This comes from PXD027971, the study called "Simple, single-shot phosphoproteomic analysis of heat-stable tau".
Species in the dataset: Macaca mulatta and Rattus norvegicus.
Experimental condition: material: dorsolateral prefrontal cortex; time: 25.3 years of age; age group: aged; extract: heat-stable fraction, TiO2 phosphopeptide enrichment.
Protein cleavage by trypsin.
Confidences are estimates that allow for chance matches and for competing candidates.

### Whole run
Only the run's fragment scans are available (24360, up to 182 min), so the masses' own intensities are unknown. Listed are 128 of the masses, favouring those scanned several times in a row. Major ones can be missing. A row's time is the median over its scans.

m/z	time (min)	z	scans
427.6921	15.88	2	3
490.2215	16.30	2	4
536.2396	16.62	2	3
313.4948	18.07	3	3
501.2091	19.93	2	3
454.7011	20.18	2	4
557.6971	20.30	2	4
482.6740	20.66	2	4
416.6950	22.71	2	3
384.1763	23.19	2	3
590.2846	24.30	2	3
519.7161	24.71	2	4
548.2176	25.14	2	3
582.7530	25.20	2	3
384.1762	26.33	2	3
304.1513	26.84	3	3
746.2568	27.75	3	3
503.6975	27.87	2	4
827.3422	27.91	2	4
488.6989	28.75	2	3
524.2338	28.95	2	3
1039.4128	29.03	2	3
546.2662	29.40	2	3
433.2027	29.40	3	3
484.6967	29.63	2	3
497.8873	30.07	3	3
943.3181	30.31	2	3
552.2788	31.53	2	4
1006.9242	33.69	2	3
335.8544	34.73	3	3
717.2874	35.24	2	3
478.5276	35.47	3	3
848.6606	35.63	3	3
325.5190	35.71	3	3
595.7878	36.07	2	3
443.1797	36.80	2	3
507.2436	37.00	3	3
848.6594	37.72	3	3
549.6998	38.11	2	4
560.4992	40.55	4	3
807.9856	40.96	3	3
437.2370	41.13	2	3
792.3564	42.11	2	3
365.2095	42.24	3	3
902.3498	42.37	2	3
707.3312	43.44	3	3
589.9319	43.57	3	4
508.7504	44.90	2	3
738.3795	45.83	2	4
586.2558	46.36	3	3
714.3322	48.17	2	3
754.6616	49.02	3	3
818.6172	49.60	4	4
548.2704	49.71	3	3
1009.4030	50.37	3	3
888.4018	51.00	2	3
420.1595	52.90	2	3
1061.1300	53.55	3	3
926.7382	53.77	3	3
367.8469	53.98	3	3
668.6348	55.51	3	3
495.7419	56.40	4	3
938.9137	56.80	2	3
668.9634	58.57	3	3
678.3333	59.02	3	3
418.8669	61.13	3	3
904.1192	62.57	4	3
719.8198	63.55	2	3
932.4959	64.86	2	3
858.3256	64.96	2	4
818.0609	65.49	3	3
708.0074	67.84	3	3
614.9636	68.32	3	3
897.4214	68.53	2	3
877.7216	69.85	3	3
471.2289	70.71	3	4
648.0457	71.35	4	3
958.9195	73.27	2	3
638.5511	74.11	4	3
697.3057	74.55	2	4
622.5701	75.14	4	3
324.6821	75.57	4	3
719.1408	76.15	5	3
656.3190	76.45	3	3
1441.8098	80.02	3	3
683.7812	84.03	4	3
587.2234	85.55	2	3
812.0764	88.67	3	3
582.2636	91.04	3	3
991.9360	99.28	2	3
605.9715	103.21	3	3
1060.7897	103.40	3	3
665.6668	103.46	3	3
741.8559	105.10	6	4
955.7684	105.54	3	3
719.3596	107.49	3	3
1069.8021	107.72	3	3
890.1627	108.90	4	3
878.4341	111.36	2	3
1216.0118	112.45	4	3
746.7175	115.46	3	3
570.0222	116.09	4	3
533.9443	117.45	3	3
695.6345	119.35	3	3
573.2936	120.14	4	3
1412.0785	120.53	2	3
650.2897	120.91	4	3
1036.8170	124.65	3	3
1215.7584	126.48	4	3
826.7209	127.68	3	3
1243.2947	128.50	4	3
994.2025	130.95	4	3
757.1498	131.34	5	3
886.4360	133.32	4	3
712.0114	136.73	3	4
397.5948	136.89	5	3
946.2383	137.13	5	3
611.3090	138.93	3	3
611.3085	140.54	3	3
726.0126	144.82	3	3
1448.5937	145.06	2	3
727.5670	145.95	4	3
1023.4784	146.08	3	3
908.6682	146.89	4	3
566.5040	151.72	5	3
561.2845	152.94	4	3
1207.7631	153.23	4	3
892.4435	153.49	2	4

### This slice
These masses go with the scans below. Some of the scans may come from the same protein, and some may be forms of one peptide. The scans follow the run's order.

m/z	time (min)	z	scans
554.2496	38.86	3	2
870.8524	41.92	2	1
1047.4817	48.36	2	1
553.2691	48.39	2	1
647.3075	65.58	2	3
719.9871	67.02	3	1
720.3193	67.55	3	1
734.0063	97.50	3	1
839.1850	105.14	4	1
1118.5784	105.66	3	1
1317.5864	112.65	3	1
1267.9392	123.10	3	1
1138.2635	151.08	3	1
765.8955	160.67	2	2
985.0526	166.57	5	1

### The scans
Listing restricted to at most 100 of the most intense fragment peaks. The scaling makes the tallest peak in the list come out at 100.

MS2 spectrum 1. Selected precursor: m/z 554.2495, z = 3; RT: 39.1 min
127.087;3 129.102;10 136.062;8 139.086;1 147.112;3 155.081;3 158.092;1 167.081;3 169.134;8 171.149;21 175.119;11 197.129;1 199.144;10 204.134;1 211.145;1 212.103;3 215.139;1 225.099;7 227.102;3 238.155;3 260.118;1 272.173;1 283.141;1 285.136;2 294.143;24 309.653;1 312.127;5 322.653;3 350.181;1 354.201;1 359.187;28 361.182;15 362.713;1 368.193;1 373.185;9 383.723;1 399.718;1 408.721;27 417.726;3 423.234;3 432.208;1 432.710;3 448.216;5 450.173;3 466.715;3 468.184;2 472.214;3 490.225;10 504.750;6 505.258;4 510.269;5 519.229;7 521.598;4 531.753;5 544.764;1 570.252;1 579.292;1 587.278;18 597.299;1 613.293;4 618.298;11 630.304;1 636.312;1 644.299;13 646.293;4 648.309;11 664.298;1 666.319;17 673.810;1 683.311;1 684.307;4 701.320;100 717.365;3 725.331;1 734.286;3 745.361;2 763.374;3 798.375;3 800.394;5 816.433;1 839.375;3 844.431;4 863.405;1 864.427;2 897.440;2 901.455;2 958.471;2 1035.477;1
Peak labels: 175.119 y1, 361.182 y3, 490.225 y4, 587.278 y5, 294.143 y5^2, 644.299 y6, 322.653 y6^2, 701.320 y7, 800.394 y8, 897.440 y9, 199.144 b2, 423.234 b4, 510.269 b5, 597.299 b6, 158.092 y1-NH3, 472.214 y4-H2O, 570.252 y5-NH3, 285.136 y5-H2O^2, 683.311 y7-H2O, 579.292 b6-H2O, 666.319 b7-H3PO4, 763.374 b8-H3PO4, 630.304 b14-H3PO4^2, 171.149 a2, 127.087 internal GP-CO, 155.081 internal GP, 169.134 internal PV-CO, 197.129 internal PV, 212.103 internal GGP, 225.099 internal SH, 227.102 internal PE, 312.127 internal SHS
Interpretation: VVSHSSS(+79.97)PVGGPEGER (fairly high, 95%)
Protein: GPRIN family member 3 (GPRIN3, A0A5F7ZUZ2)

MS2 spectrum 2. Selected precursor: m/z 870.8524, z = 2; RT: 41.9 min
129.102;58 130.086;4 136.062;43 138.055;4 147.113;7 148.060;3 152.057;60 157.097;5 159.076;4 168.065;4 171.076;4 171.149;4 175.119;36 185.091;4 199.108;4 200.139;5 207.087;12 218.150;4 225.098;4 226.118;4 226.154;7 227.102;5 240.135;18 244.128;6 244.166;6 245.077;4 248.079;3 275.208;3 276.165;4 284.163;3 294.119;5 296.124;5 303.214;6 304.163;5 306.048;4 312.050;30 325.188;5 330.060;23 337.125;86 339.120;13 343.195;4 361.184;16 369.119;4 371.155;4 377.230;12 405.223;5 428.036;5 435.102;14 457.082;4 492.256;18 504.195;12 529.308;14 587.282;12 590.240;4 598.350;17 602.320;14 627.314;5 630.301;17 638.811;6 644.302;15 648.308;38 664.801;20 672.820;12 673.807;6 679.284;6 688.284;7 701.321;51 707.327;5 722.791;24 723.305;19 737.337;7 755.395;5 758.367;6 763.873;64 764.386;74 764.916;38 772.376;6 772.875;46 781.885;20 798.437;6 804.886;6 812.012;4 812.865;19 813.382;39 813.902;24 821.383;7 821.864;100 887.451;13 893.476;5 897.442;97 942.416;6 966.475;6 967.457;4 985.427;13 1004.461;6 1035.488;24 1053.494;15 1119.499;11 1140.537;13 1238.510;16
Relative to scan 1, the neutral mass is about 79.96 Da heavier. The peaks in common include scan 1's y1, y3, y5, y6, y7 and y9. Moved by the same mass: that scan's b5 to 590.240.
Peak labels: 175.119 y1, 304.163 y2, 361.184 y3, 587.282 y5, 644.302 y6, 701.321 y7, 897.442 y9, 1238.510 y12, 688.284 y13^2, 590.240 b5, 966.475 y10-H3PO4, 1053.494 y11-H3PO4, 1140.537 y12-H3PO4, 679.284 y13-H2O^2, 722.791 y14-H3PO4^2, 405.223 b4-H3PO4, 492.256 b5-H3PO4, 942.416 b9-H3PO4, 171.149 a2, 821.864 precursor-H3PO4^2
Interpretation: VVS(+79.97)HSSS(+79.97)PVGGPEGER (medium, 80%); VVS(+79.97)HSS(+79.97)SPVGGPEGER (very low, 15%)
Localization is not certain.
Protein: GPRIN family member 3 (GPRIN3, A0A5F7ZUZ2)

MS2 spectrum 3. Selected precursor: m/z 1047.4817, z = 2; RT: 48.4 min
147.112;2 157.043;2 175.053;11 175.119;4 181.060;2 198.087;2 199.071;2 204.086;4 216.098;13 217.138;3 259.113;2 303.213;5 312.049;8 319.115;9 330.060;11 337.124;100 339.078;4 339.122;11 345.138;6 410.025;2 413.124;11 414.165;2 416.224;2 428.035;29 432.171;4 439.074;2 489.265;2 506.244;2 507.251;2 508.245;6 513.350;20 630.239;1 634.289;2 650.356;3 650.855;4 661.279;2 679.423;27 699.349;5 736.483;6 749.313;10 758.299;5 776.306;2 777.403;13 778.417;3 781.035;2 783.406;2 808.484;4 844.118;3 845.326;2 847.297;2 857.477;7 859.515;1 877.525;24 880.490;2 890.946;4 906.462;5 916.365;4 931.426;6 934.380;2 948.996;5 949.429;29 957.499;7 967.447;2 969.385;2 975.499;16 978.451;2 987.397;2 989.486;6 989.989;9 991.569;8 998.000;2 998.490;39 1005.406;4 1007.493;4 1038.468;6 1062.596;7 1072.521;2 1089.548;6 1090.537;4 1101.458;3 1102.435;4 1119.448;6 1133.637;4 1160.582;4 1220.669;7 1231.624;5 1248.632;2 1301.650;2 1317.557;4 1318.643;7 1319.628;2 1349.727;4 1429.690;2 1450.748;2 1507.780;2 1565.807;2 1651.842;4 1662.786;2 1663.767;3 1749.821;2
Peak labels: 147.112 y1, 303.213 y2, 513.350 y4, 777.403 y6, 975.499 y8, 1089.548 y9, 1160.582 y10, 1231.624 y11, 1318.643 y12, 1662.786 y16, 1749.821 y17, 216.098 b2, 345.138 b3, 432.171 b4, 776.306 b8, 934.380 b10, 1005.406 b11, 1119.448 b12, 1317.557 b14, 679.423 y6-H3PO4, 877.525 y8-H3PO4, 957.499 y8-H2O, 991.569 y9-H3PO4, 1072.521 y9-NH3, 1062.596 y10-H3PO4, 1133.637 y11-H3PO4, 1220.669 y12-H3PO4, 1349.727 y13-H3PO4, 1429.690 y13-H2O, 1450.748 y14-H3PO4, 1507.780 y15-H3PO4, 1651.842 y17-H3PO4, 890.946 y18-H3PO4^2, 931.426 y18-NH3^2, 198.087 b2-H2O, 199.071 b2-NH3, 414.165 b4-H2O, 630.239 b7-NH3, 758.299 b8-H2O, 845.326 b9-H2O, 916.365 b10-H2O, 987.397 b11-H2O, 1101.458 b12-H2O, 1102.435 b12-NH3, 998.490 precursor-H3PO4^2, 1038.468 precursor-H2O^2
Interpretation: SQESGGTESAANPTPS(+79.97)PIRK (high, 99%)
Protein: GPRIN family member 3 (GPRIN3, A0A5F7ZUZ2)

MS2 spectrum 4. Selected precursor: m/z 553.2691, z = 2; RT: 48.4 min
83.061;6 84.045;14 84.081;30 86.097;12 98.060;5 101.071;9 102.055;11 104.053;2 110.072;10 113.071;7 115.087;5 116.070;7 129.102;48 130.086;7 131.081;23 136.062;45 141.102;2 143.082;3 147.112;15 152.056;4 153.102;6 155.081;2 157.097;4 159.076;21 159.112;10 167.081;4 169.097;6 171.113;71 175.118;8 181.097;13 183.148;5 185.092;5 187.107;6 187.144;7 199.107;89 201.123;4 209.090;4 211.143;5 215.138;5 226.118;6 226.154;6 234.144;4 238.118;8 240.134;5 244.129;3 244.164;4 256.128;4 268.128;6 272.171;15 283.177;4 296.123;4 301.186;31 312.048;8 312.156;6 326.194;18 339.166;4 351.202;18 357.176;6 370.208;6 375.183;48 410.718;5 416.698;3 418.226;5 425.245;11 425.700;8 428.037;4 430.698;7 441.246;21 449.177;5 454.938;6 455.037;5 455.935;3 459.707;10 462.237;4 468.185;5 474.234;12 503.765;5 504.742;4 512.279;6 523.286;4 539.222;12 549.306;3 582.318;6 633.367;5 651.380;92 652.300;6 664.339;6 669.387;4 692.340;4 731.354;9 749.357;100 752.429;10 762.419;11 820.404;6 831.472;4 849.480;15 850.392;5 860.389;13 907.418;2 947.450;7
Peak labels: 147.112 y1, 301.186 y3, 468.185 y4, 539.222 y5, 652.300 y6, 749.357 y7, 375.183 y7^2, 947.450 y9, 474.234 y9^2, 159.076 b2, 256.128 b3, 357.176 b4, 129.102 y1-H2O, 130.086 y1-NH3, 187.107 y2-NH3, 283.177 y3-H2O, 370.208 y4-H3PO4, 441.246 y5-H3PO4, 651.380 y7-H3PO4, 731.354 y7-H2O, 326.194 y7-H3PO4^2, 752.429 y8-H3PO4, 416.698 y8-H2O^2, 849.480 y9-H3PO4, 425.245 y9-H3PO4^2, 238.118 b3-H2O, 339.166 b4-H2O, 549.306 b6-H2O, 131.081 a2, 155.081 internal PG, 157.097 internal SP-CO, 167.081 internal SP-H2O, 171.113 internal PT-CO, 181.097 internal PT-H2O, 183.148 internal PL-CO, 185.092 internal SP, 199.107 internal PT, 211.143 internal PL, 449.177 internal PLAS(+79.97), 84.081 immonium K-NH3, 86.097 immonium L/I
Interpretation: ASPTPLAS(+79.97)PGK (high, 98%)
Protein: Rab11 family-interacting protein 5 (RAB11FIP5, F7AFF0)

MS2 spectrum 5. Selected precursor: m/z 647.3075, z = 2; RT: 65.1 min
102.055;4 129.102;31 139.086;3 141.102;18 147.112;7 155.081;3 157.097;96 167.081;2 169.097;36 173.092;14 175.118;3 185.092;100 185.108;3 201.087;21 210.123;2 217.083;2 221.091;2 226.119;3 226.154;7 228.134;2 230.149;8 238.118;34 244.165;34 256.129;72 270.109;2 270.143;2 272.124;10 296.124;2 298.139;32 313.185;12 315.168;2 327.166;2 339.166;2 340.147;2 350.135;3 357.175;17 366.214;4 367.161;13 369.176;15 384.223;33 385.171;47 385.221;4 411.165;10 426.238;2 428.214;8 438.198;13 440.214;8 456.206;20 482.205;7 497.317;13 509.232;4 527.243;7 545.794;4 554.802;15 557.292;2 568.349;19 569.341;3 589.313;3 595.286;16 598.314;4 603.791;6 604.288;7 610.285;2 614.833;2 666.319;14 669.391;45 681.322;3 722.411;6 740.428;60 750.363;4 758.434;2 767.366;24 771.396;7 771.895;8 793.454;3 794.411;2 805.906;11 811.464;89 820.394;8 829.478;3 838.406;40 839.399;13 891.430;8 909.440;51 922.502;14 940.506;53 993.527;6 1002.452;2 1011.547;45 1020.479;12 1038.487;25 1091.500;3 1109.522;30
Peak labels: 147.112 y1, 244.165 y2, 411.165 y3, 482.205 y4, 595.286 y5, 666.319 y6, 767.366 y7, 838.406 y8, 909.440 y9, 1038.487 y10, 1109.522 y11, 603.791 y12^2, 185.092 b2, 256.129 b3, 385.171 b4, 456.206 b5, 527.243 b6, 129.102 y1-H2O, 226.154 y2-H2O, 313.185 y3-H3PO4, 384.223 y4-H3PO4, 568.349 y6-H3PO4, 669.391 y7-H3PO4, 740.428 y8-H3PO4, 820.394 y8-H2O, 811.464 y9-H3PO4, 891.430 y9-H2O, 940.506 y10-H3PO4, 1020.479 y10-H2O, 1011.547 y11-H3PO4, 1091.500 y11-H2O, 554.802 y12-H3PO4^2, 167.081 b2-H2O, 238.118 b3-H2O, 367.161 b4-H2O, 438.198 b5-H2O, 509.232 b6-H2O, 610.285 b7-H2O, 681.322 b8-H2O, 794.411 b9-H2O, 157.097 a2, 228.134 a3, 357.175 a4, 428.214 a5, 598.314 precursor-H3PO4^2, 141.102 internal PA-CO, 155.081 internal AT-H2O, 169.097 internal PA, 173.092 internal AT, 201.087 internal AE, 272.124 internal AEA, 298.139 internal PAE, 315.168 internal AATA, 369.176 internal PAEA, 440.214 internal PAEAA, 102.055 immonium E, 604.288 y12^2 isotope
Interpretation: SPAEAATALAS(+79.97)PK (high, 99%)
Protein: Neural cell adhesion molecule 1 (NCAM1, A0A1D5R867)

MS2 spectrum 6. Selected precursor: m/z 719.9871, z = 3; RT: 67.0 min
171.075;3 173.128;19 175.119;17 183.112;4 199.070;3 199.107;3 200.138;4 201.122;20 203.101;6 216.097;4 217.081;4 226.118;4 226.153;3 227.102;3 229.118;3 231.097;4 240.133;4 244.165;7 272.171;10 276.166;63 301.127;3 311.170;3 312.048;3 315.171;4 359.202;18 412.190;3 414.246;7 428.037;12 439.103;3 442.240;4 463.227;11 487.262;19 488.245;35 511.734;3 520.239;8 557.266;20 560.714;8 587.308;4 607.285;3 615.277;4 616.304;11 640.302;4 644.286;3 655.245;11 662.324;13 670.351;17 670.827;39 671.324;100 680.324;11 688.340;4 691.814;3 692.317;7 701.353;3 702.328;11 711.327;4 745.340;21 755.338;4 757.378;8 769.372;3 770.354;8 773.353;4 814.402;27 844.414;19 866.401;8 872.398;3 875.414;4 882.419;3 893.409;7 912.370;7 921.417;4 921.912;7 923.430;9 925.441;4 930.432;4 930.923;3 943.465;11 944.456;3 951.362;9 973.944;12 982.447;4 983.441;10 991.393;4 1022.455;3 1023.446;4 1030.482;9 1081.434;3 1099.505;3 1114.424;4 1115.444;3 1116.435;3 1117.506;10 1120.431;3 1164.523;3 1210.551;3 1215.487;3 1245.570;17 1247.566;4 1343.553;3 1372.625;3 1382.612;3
Peak labels: 175.119 y1, 276.166 y2, 488.245 y4, 655.245 y5, 912.370 y8, 1215.487 y11, 1343.553 y13, 201.122 b2, 943.465 b9, 1030.482 b10, 1117.506 b11, 557.266 y5-H3PO4, 670.351 y6-H3PO4, 757.378 y7-H3PO4, 814.402 y8-H3PO4, 1245.570 y13-H3PO4, 1382.612 y14-H3PO4, 691.814 y14-H3PO4^2, 773.353 y15-H3PO4^2, 866.401 y17-H3PO4^2, 930.432 y18-H3PO4^2, 973.944 y19-H3PO4^2, 183.112 b2-H2O, 311.170 b3-H2O, 925.441 b9-H2O, 463.227 b9-H2O^2, 1099.505 b11-H2O, 615.277 b12-NH3^2, 1372.625 b14-H2O, 173.128 a2, 199.070 internal SE-H2O, 216.097 internal SQ, 217.081 internal SE, 301.127 internal YH
Interpretation: LSQSVYHGASSEGSLS(+79.97)PDTR (high, 99%)
Protein: Wiskott-Aldrich syndrome protein family member (WASF3, F7DDG6)

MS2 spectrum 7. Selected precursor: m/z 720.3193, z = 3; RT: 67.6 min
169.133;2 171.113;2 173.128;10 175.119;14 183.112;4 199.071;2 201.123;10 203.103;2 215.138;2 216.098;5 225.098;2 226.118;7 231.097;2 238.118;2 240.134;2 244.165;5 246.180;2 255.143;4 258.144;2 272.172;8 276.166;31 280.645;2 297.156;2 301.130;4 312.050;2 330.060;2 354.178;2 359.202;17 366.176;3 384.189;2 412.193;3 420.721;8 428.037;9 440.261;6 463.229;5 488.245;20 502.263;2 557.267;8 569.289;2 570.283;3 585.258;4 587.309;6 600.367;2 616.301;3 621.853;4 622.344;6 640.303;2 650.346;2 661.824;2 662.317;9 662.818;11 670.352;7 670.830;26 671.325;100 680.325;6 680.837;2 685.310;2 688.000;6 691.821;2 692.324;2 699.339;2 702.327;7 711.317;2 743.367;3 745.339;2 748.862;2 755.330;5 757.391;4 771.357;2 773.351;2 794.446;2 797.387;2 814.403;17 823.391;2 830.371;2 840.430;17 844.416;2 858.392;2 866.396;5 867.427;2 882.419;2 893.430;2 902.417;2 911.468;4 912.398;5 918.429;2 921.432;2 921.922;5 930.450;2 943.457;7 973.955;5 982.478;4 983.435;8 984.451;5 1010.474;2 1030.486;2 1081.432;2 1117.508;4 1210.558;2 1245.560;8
Peak labels: 175.119 y1, 276.166 y2, 488.245 y4, 201.123 b2, 943.457 b9, 1030.486 b10, 1117.508 b11, 557.267 y5-H3PO4, 670.352 y6-H3PO4, 757.391 y7-H3PO4, 814.403 y8-H3PO4, 1245.560 y13-H3PO4, 691.821 y14-H3PO4^2, 773.351 y15-H3PO4^2, 866.396 y17-H3PO4^2, 973.955 y19-H3PO4^2, 183.112 b2-H2O, 797.387 b7-H2O, 463.229 b9-H2O^2, 173.128 a2, 216.098 internal GAS, 240.134 internal GSL-H2O, 258.144 internal GSL, 692.324 y14-H3PO4^2 isotope
Interpretation: LSQSVYHGASSEGSLS(+79.97)PDTR as its M+1 isotope (high, 98%)
Protein: Wiskott-Aldrich syndrome protein family member (WASF3, F7DDG6)

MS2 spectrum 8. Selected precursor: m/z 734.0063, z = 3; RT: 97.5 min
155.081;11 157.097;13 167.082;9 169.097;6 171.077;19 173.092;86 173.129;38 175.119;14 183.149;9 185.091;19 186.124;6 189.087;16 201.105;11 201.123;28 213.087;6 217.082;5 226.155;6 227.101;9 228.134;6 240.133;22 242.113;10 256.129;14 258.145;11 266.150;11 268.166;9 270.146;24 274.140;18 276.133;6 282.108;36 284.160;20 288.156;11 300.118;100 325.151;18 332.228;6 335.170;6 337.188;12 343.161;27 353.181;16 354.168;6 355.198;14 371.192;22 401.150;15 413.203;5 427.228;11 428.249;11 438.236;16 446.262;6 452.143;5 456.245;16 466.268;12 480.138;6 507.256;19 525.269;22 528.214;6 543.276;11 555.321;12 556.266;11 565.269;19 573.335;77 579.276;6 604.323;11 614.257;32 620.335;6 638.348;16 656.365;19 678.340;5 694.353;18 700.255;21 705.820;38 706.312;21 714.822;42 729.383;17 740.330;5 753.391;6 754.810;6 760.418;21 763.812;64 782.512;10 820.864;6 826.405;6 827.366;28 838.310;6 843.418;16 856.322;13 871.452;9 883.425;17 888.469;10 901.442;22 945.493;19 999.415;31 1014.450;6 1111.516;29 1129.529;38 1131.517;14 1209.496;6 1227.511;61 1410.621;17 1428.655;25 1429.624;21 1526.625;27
Peak labels: 332.228 y3, 573.335 y6, 740.330 y7, 827.366 y8, 999.415 y10, 1227.511 y12, 614.257 y12^2, 1526.625 y15, 763.812 y15^2, 1014.450 y20^2, 173.092 b2, 274.140 b3, 555.321 y6-H2O, 729.383 y8-H3PO4, 901.442 y10-H3PO4, 1129.529 y12-H3PO4, 1209.496 y12-H2O, 565.269 y12-H3PO4^2, 1428.655 y15-H3PO4, 714.822 y15-H3PO4^2, 754.810 y15-H2O^2, 155.081 b2-H2O, 256.129 b3-H2O, 343.161 b4-H2O, 456.245 b5-H2O, 543.276 b6-H2O, 656.365 b7-H2O, 157.097 internal PS-CO, 167.082 internal PS-H2O, 171.077 internal TS-H2O, 173.129 internal SL-CO, 185.091 internal PS, 186.124 internal GK, 189.087 internal TS, 201.123 internal SL, 213.087 internal DP, 242.113 internal PGS, 270.146 internal SLS-H2O, 282.108 internal PSD-H2O, 288.156 internal SLS, 300.118 internal PSD, 401.150 internal DPMG, 413.203 internal LPSD, 427.228 internal PGSGK, 528.214 internal PSDPM
Interpretation: TATSLSLPSDPMGDSS(+79.97)PGSGKK (fairly high, 85%); something else (very low, 15%)
Protein: GPRIN family member 3 (GPRIN3, A0A5F7ZUZ2)

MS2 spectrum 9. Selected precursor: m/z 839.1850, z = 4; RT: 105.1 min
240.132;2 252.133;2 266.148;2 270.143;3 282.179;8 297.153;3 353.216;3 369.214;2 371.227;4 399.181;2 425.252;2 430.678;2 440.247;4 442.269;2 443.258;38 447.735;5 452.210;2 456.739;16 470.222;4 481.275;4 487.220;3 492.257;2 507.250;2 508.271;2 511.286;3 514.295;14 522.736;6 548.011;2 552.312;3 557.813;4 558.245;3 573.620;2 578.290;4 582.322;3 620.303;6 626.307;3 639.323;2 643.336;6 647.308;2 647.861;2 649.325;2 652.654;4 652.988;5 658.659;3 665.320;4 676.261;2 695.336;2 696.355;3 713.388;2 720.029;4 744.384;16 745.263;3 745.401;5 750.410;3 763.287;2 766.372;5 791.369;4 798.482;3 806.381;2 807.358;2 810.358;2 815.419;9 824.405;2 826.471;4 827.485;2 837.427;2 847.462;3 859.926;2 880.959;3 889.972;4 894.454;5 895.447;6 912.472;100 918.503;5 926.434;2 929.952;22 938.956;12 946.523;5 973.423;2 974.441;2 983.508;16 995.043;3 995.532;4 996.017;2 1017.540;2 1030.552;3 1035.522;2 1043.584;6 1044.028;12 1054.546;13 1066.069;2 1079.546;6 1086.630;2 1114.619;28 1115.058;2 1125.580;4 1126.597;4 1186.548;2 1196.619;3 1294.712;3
Peak labels: 443.258 y4, 514.295 y5, 643.336 y6, 744.384 y7, 815.419 y8, 912.472 y9, 456.739 y9^2, 983.508 y10, 492.257 y10^2, 1054.546 y11, 1125.580 y12, 1196.619 y13, 266.148 b3, 552.312 b6, 750.410 b8, 847.462 b9, 918.503 b10, 1114.619 b12, 557.813 b12^2, 824.405 b17^2, 859.926 b18^2, 895.447 b19^2, 938.956 b20^2, 1044.028 b22^2, 1079.546 b23^2, 1115.058 b24^2, 626.307 y6-NH3, 894.454 y9-H2O, 447.735 y9-H2O^2, 1294.712 b14-H3PO4, 647.861 b14-H3PO4^2, 889.972 b20-H3PO4^2, 929.952 b20-H2O^2, 995.043 b22-H3PO4^2, 1030.552 b23-H3PO4^2, 1066.069 b24-H3PO4^2, 1086.630 a12, 240.132 internal AAP, 252.133 internal TPA-H2O, 270.143 internal TPA, 282.179 internal PLA, 297.153 internal APQ, 353.216 internal PLAA, 470.222 internal PATEA, 481.275 internal PPASK, 582.322 internal PASKPT
Interpretation: APPASKPTPAPVPT(+79.97)PTGAASPLAAAAAPATEAPQAK (fairly high, 85%); APPASKPTPAPVPTPT(+79.97)GAASPLAAAAAPATEAPQAK (very low, 5%); APPASKPTPAPVPTPTGAAS(+79.97)PLAAAAAPATEAPQAK (very low, 5%)
Localization is not certain.
Protein: Neural cell adhesion molecule 1 (NCAM1, A0A1D5R867)

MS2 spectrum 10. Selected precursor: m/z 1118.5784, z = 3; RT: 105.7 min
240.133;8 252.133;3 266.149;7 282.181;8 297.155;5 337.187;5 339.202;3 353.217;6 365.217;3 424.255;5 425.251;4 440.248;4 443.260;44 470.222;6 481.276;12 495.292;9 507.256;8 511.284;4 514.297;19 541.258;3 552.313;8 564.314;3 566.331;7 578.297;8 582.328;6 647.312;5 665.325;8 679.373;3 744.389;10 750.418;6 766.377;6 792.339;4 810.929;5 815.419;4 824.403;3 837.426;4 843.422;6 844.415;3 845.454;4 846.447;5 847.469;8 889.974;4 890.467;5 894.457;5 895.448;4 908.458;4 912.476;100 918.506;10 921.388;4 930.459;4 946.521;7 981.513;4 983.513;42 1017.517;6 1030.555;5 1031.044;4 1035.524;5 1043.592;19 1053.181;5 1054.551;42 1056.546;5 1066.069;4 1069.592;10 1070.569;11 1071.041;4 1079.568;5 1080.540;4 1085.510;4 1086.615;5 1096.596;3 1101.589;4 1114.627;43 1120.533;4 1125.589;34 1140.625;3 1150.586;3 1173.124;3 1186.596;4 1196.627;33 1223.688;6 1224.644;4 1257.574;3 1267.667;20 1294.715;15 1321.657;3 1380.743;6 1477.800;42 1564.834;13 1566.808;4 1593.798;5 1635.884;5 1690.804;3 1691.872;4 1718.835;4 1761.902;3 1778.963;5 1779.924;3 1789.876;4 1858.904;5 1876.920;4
The same neutral mass as scan 9, at another charge. Shared peaks include that scan's y5, y7, y8, y9, y10, y11, y12 and y13.
Peak labels: 443.260 y4, 514.297 y5, 744.389 y7, 815.419 y8, 912.476 y9, 983.513 y10, 1054.551 y11, 1125.589 y12, 1196.627 y13, 1267.667 y14, 1380.743 y15, 1477.800 y16, 1564.834 y17, 1635.884 y18, 981.513 y22^2, 266.149 b3, 337.187 b4, 552.313 b6, 750.418 b8, 847.469 b9, 918.506 b10, 1114.627 b12, 824.403 b17^2, 1718.835 b18, 1789.876 b19, 895.448 b19^2, 1876.920 b20, 1150.586 b25^2, 425.251 y4-H2O, 894.457 y9-H2O, 845.454 y19-NH3^2, 1294.715 b14-H3PO4, 810.929 b18-H3PO4^2, 846.447 b19-H3PO4^2, 1778.963 b20-H3PO4, 1858.904 b20-H2O, 889.974 b20-H3PO4^2, 930.459 b20-NH3^2, 1035.524 b22-NH3^2, 1030.555 b23-H3PO4^2, 1071.041 b23-NH3^2, 1066.069 b24-H3PO4^2, 1101.589 b25-H3PO4^2, 1761.902 a19, 240.133 internal AAP, 282.181 internal PLA, 297.155 internal APQ, 353.217 internal PLAA, 365.217 internal PAPV, 424.255 internal KPTP, 470.222 internal PATEA, 481.276 internal PPASK, 495.292 internal PLAAAA
Interpretation: APPASKPTPAPVPT(+79.97)PTGAASPLAAAAAPATEAPQAK (fairly high, 95%)
Protein: Neural cell adhesion molecule 1 (NCAM1, A0A1D5R867)

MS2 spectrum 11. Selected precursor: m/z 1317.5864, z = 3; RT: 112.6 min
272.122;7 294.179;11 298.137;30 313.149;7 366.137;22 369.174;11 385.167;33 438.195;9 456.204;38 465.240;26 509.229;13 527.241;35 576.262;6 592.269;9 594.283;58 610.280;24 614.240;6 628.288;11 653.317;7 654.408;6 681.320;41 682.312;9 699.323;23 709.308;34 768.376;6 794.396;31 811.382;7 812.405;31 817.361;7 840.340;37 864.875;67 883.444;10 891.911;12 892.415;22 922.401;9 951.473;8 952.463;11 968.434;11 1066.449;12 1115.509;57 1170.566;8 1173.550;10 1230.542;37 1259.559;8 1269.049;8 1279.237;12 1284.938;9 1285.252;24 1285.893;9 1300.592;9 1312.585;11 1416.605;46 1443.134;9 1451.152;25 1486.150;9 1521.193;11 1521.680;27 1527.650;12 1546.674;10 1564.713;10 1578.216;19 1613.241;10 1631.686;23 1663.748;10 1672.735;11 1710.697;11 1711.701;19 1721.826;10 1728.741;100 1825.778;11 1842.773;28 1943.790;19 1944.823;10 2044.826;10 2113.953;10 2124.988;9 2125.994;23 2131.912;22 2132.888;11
Against scan 5, the neutral mass is about 2657.14 Da heavier. Shared peaks include that scan's b4, b5 and b6.
Peak labels: 294.179 y2, 465.240 y4, 594.283 y5, 709.308 y6, 840.340 y7, 968.434 y8, 1115.509 y9, 1230.542 y10, 1416.605 y12, 1631.686 y14, 1728.741 y15, 864.875 y15^2, 1842.773 y16, 2131.912 y19, 1066.449 y19^2, 1451.152 y27^2, 385.167 b4, 456.204 b5, 527.241 b6, 628.288 b7, 699.323 b8, 812.405 b9, 883.444 b10, 817.361 b17^2, 1711.701 y15-NH3, 1521.193 y29-H3PO4^2, 1613.241 y31-H3PO4^2, 1663.748 y32-H3PO4^2, 438.195 b5-H2O, 509.229 b6-H2O, 610.280 b7-H2O, 681.320 b8-H2O, 794.396 b9-H2O, 952.463 b11-H3PO4, 768.376 b17-H3PO4^2, 1259.559 b26-NH3^2, 272.122 internal AEA, 298.137 internal PAE, 313.149 internal TNP, 369.174 internal PAEA, 614.240 internal PSQGED
Interpretation: SPAEAATALAS(+79.97)PKSEAASVSTTNPSQGEDFKMDEGNFK (fairly high, 90%)
Protein: Neural cell adhesion molecule 1 (NCAM1, A0A1D5R867)

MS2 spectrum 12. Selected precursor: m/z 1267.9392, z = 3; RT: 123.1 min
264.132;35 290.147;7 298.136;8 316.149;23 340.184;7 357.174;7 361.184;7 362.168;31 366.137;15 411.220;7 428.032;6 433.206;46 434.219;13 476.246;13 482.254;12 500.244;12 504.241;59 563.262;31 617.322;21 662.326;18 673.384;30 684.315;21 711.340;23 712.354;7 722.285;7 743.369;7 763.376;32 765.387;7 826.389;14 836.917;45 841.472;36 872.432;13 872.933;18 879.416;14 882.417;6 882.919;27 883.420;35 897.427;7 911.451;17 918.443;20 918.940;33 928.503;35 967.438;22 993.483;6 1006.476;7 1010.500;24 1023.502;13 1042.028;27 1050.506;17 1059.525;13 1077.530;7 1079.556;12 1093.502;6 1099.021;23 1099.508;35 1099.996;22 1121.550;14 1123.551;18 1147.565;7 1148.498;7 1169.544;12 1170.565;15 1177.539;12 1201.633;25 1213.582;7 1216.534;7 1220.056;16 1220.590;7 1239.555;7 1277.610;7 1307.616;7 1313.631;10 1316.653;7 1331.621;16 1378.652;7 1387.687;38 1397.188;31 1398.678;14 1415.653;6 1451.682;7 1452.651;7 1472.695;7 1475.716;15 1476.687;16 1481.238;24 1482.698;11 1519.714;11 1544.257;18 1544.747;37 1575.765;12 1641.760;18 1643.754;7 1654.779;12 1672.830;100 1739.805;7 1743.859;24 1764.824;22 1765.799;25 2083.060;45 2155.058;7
Peak labels: 673.384 y6, 841.472 y8, 928.503 y9, 1201.633 y12, 1316.653 y13, 1387.687 y14, 1575.765 y16, 1672.830 y17, 836.917 y17^2, 1743.859 y18, 872.432 y18^2, 993.483 y20^2, 2083.060 y21, 1042.028 y21^2, 1077.530 y22^2, 1213.582 y25^2, 1277.610 y27^2, 1397.188 y30^2, 1481.238 y32^2, 362.168 b3, 433.206 b4, 504.241 b5, 617.322 b6, 1177.539 b12, 1472.695 y32-NH3^2, 1544.257 y34-H3PO4^2, 743.369 b8-H3PO4, 911.451 b10-H3PO4, 1079.556 b12-H3PO4, 476.246 a5, 290.147 internal FAA, 298.136 internal APE, 340.184 internal PEL, 357.174 internal APST, 411.220 internal APEL, 872.933 y18^2 isotope, 1544.747 y34-H3PO4^2 isotope
Interpretation: DVFAALGS(+79.97)PAPAAGASGQAPELAPSTADSSVSPAPAKTEK (fairly high, 90%)
Protein: Neural cell adhesion molecule 1 (NCAM1, A0A1D5R867)

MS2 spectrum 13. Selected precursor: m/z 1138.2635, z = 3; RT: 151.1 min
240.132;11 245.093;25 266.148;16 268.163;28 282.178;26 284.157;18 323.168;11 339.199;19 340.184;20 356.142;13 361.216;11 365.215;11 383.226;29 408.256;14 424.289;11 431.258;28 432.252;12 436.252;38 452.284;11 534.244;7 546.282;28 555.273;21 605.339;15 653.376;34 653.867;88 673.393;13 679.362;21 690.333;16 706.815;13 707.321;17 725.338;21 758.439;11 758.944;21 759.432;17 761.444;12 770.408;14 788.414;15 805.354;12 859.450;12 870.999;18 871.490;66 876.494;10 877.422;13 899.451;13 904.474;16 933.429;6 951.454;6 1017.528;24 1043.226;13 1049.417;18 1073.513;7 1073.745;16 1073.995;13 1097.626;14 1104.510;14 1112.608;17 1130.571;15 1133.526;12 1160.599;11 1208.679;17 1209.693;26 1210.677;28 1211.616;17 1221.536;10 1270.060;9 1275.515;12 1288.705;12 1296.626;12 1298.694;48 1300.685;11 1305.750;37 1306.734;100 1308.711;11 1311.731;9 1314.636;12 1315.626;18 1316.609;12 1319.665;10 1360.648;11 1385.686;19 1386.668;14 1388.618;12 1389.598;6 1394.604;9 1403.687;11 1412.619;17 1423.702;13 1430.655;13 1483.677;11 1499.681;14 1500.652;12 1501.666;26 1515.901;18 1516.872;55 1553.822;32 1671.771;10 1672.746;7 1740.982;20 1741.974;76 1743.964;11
Peak labels: 431.258 y4, 546.282 y5, 758.439 y7, 1209.693 y11, 605.339 y11^2, 1306.734 y12, 653.867 y12^2, 1516.872 y14, 758.944 y14^2, 1741.974 y17, 871.490 y17^2, 1097.626 y21^2, 1210.677 y23^2, 268.163 b3, 452.284 b5, 690.333 b7, 805.354 b8, 1671.771 b16, 1288.705 y12-H2O, 1319.665 b26-NH3^2, 424.289 a5, 282.178 internal PLA, 323.168 internal PGAP, 339.199 internal LPGA, 340.184 internal PEL, 356.142 internal EPE, 436.252 internal PGAPL, 679.362 internal PEPELL
Interpretation: GIPLAT(+79.97)GDTSPEPELLPGAPLPPPKEVIN(+0.98)GNIK (medium, 75%); something else (very low, 25%)
Protein: Eukaryotic translation initiation factor 3 subunit G (EIF3G, F7HE98), if the peptide is right

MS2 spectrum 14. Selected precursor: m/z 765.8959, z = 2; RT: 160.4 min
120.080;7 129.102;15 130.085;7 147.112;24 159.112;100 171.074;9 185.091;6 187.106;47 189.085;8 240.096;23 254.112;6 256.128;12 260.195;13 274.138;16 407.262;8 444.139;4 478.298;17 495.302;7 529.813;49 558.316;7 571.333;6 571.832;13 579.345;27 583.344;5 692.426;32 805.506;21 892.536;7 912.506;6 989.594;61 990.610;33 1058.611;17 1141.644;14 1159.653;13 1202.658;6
Peak labels: 147.112 y1, 260.195 y2, 407.262 y3, 478.298 y4, 579.345 y5, 692.426 y6, 805.506 y7, 892.536 y8, 989.594 y9, 495.302 y9^2, 187.106 b2, 274.138 b3, 129.102 y1-H2O, 130.085 y1-NH3, 1058.611 y10-H3PO4, 529.813 y10-H3PO4^2, 1159.653 y11-H3PO4, 256.128 b3-H2O, 159.112 a2, 171.074 internal ST-H2O, 185.091 internal PS, 189.085 internal ST, 583.344 internal PSILTA, 120.080 immonium F
Interpretation: SVSTS(+79.97)PSILTAFLK (high, 99%)
Protein: GPRIN family member 3 (GPRIN3, A0A5F7ZUZ2)

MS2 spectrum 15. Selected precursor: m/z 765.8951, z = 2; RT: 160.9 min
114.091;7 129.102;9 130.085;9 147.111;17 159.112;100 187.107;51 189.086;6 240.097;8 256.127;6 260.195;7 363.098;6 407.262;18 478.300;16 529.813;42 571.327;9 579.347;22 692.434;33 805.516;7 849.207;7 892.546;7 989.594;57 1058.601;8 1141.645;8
Same precursor as scan 14. Recurring here: that scan's y2, y3, y4, y5, y6, y7, y8 and y9.
Peak labels: 147.111 y1, 260.195 y2, 407.262 y3, 478.300 y4, 579.347 y5, 692.434 y6, 805.516 y7, 892.546 y8, 989.594 y9, 187.107 b2, 129.102 y1-H2O, 130.085 y1-NH3, 529.813 y10-H3PO4^2, 256.127 b3-H2O, 159.112 a2, 189.086 internal ST
Interpretation: SVSTS(+79.97)PSILTAFLK (fairly high, 85%); SVS(+79.97)TSPSILTAFLK (very low, 10%)
Localization is not certain.
Protein: GPRIN family member 3 (GPRIN3, A0A5F7ZUZ2)

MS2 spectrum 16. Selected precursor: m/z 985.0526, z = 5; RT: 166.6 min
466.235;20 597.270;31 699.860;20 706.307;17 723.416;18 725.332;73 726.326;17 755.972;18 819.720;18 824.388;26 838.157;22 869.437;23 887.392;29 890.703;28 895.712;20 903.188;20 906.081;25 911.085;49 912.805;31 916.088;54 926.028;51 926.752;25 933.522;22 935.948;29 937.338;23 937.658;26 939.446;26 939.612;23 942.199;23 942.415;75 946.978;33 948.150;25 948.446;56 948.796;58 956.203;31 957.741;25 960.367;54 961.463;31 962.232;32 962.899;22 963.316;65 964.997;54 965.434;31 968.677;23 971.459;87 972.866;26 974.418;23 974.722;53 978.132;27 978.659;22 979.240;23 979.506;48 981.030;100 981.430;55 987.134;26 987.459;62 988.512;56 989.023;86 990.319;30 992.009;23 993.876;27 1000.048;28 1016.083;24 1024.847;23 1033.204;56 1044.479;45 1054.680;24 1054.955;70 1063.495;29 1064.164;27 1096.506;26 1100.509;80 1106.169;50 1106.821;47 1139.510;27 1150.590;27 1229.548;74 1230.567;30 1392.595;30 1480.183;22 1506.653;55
Peak labels: none made
Interpretation: none found

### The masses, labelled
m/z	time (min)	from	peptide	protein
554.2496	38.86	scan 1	VVSHSSS(+79.97)PVGGPEGER	GPRIN3
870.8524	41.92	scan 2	VVS(+79.97)HSSS(+79.97)PVGGPEGER (site uncertain)	GPRIN3
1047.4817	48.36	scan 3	SQESGGTESAANPTPS(+79.97)PIRK	GPRIN3
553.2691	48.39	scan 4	ASPTPLAS(+79.97)PGK	RAB11FIP5
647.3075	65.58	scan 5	SPAEAATALAS(+79.97)PK	NCAM1
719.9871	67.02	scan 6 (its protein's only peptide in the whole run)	LSQSVYHGASSEGSLS(+79.97)PDTR	WASF3 (rests on one peptide)
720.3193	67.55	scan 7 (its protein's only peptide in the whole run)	LSQSVYHGASSEGSLS(+79.97)PDTR as its M+1 isotope	WASF3 (rests on one peptide)
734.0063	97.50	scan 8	TATSLSLPSDPMGDSS(+79.97)PGSGKK	GPRIN3
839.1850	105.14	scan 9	APPASKPTPAPVPT(+79.97)PTGAASPLAAAAAPATEAPQAK (site uncertain)	NCAM1
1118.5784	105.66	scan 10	APPASKPTPAPVPT(+79.97)PTGAASPLAAAAAPATEAPQAK	NCAM1
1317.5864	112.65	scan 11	SPAEAATALAS(+79.97)PKSEAASVSTTNPSQGEDFKMDEGNFK	NCAM1
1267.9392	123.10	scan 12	DVFAALGS(+79.97)PAPAAGASGQAPELAPSTADSSVSPAPAKTEK	NCAM1
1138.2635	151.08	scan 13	GIPLAT(+79.97)GDTSPEPELLPGAPLPPPKEVIN(+0.98)GNIK (uncertain)	EIF3G, if the peptide is right
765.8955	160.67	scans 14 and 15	SVSTS(+79.97)PSILTAFLK	GPRIN3
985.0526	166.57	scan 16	unknown	-

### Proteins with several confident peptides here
- Scans 1, 2, 3, 8, 14 and 15: 4 peptides of GPRIN family member 3 (GPRIN3, A0A5F7ZUZ2). These scans cover residues 208-223, 332-345, 568-587 and 601-622 of its 776 residues.
- Scans 5, 9, 10, 11 and 12: 4 peptides of Neural cell adhesion molecule 1 (NCAM1, A0A1D5R867). These scans cover residues 940-975, 996-1033 and 1042-1081 of its 1119 residues.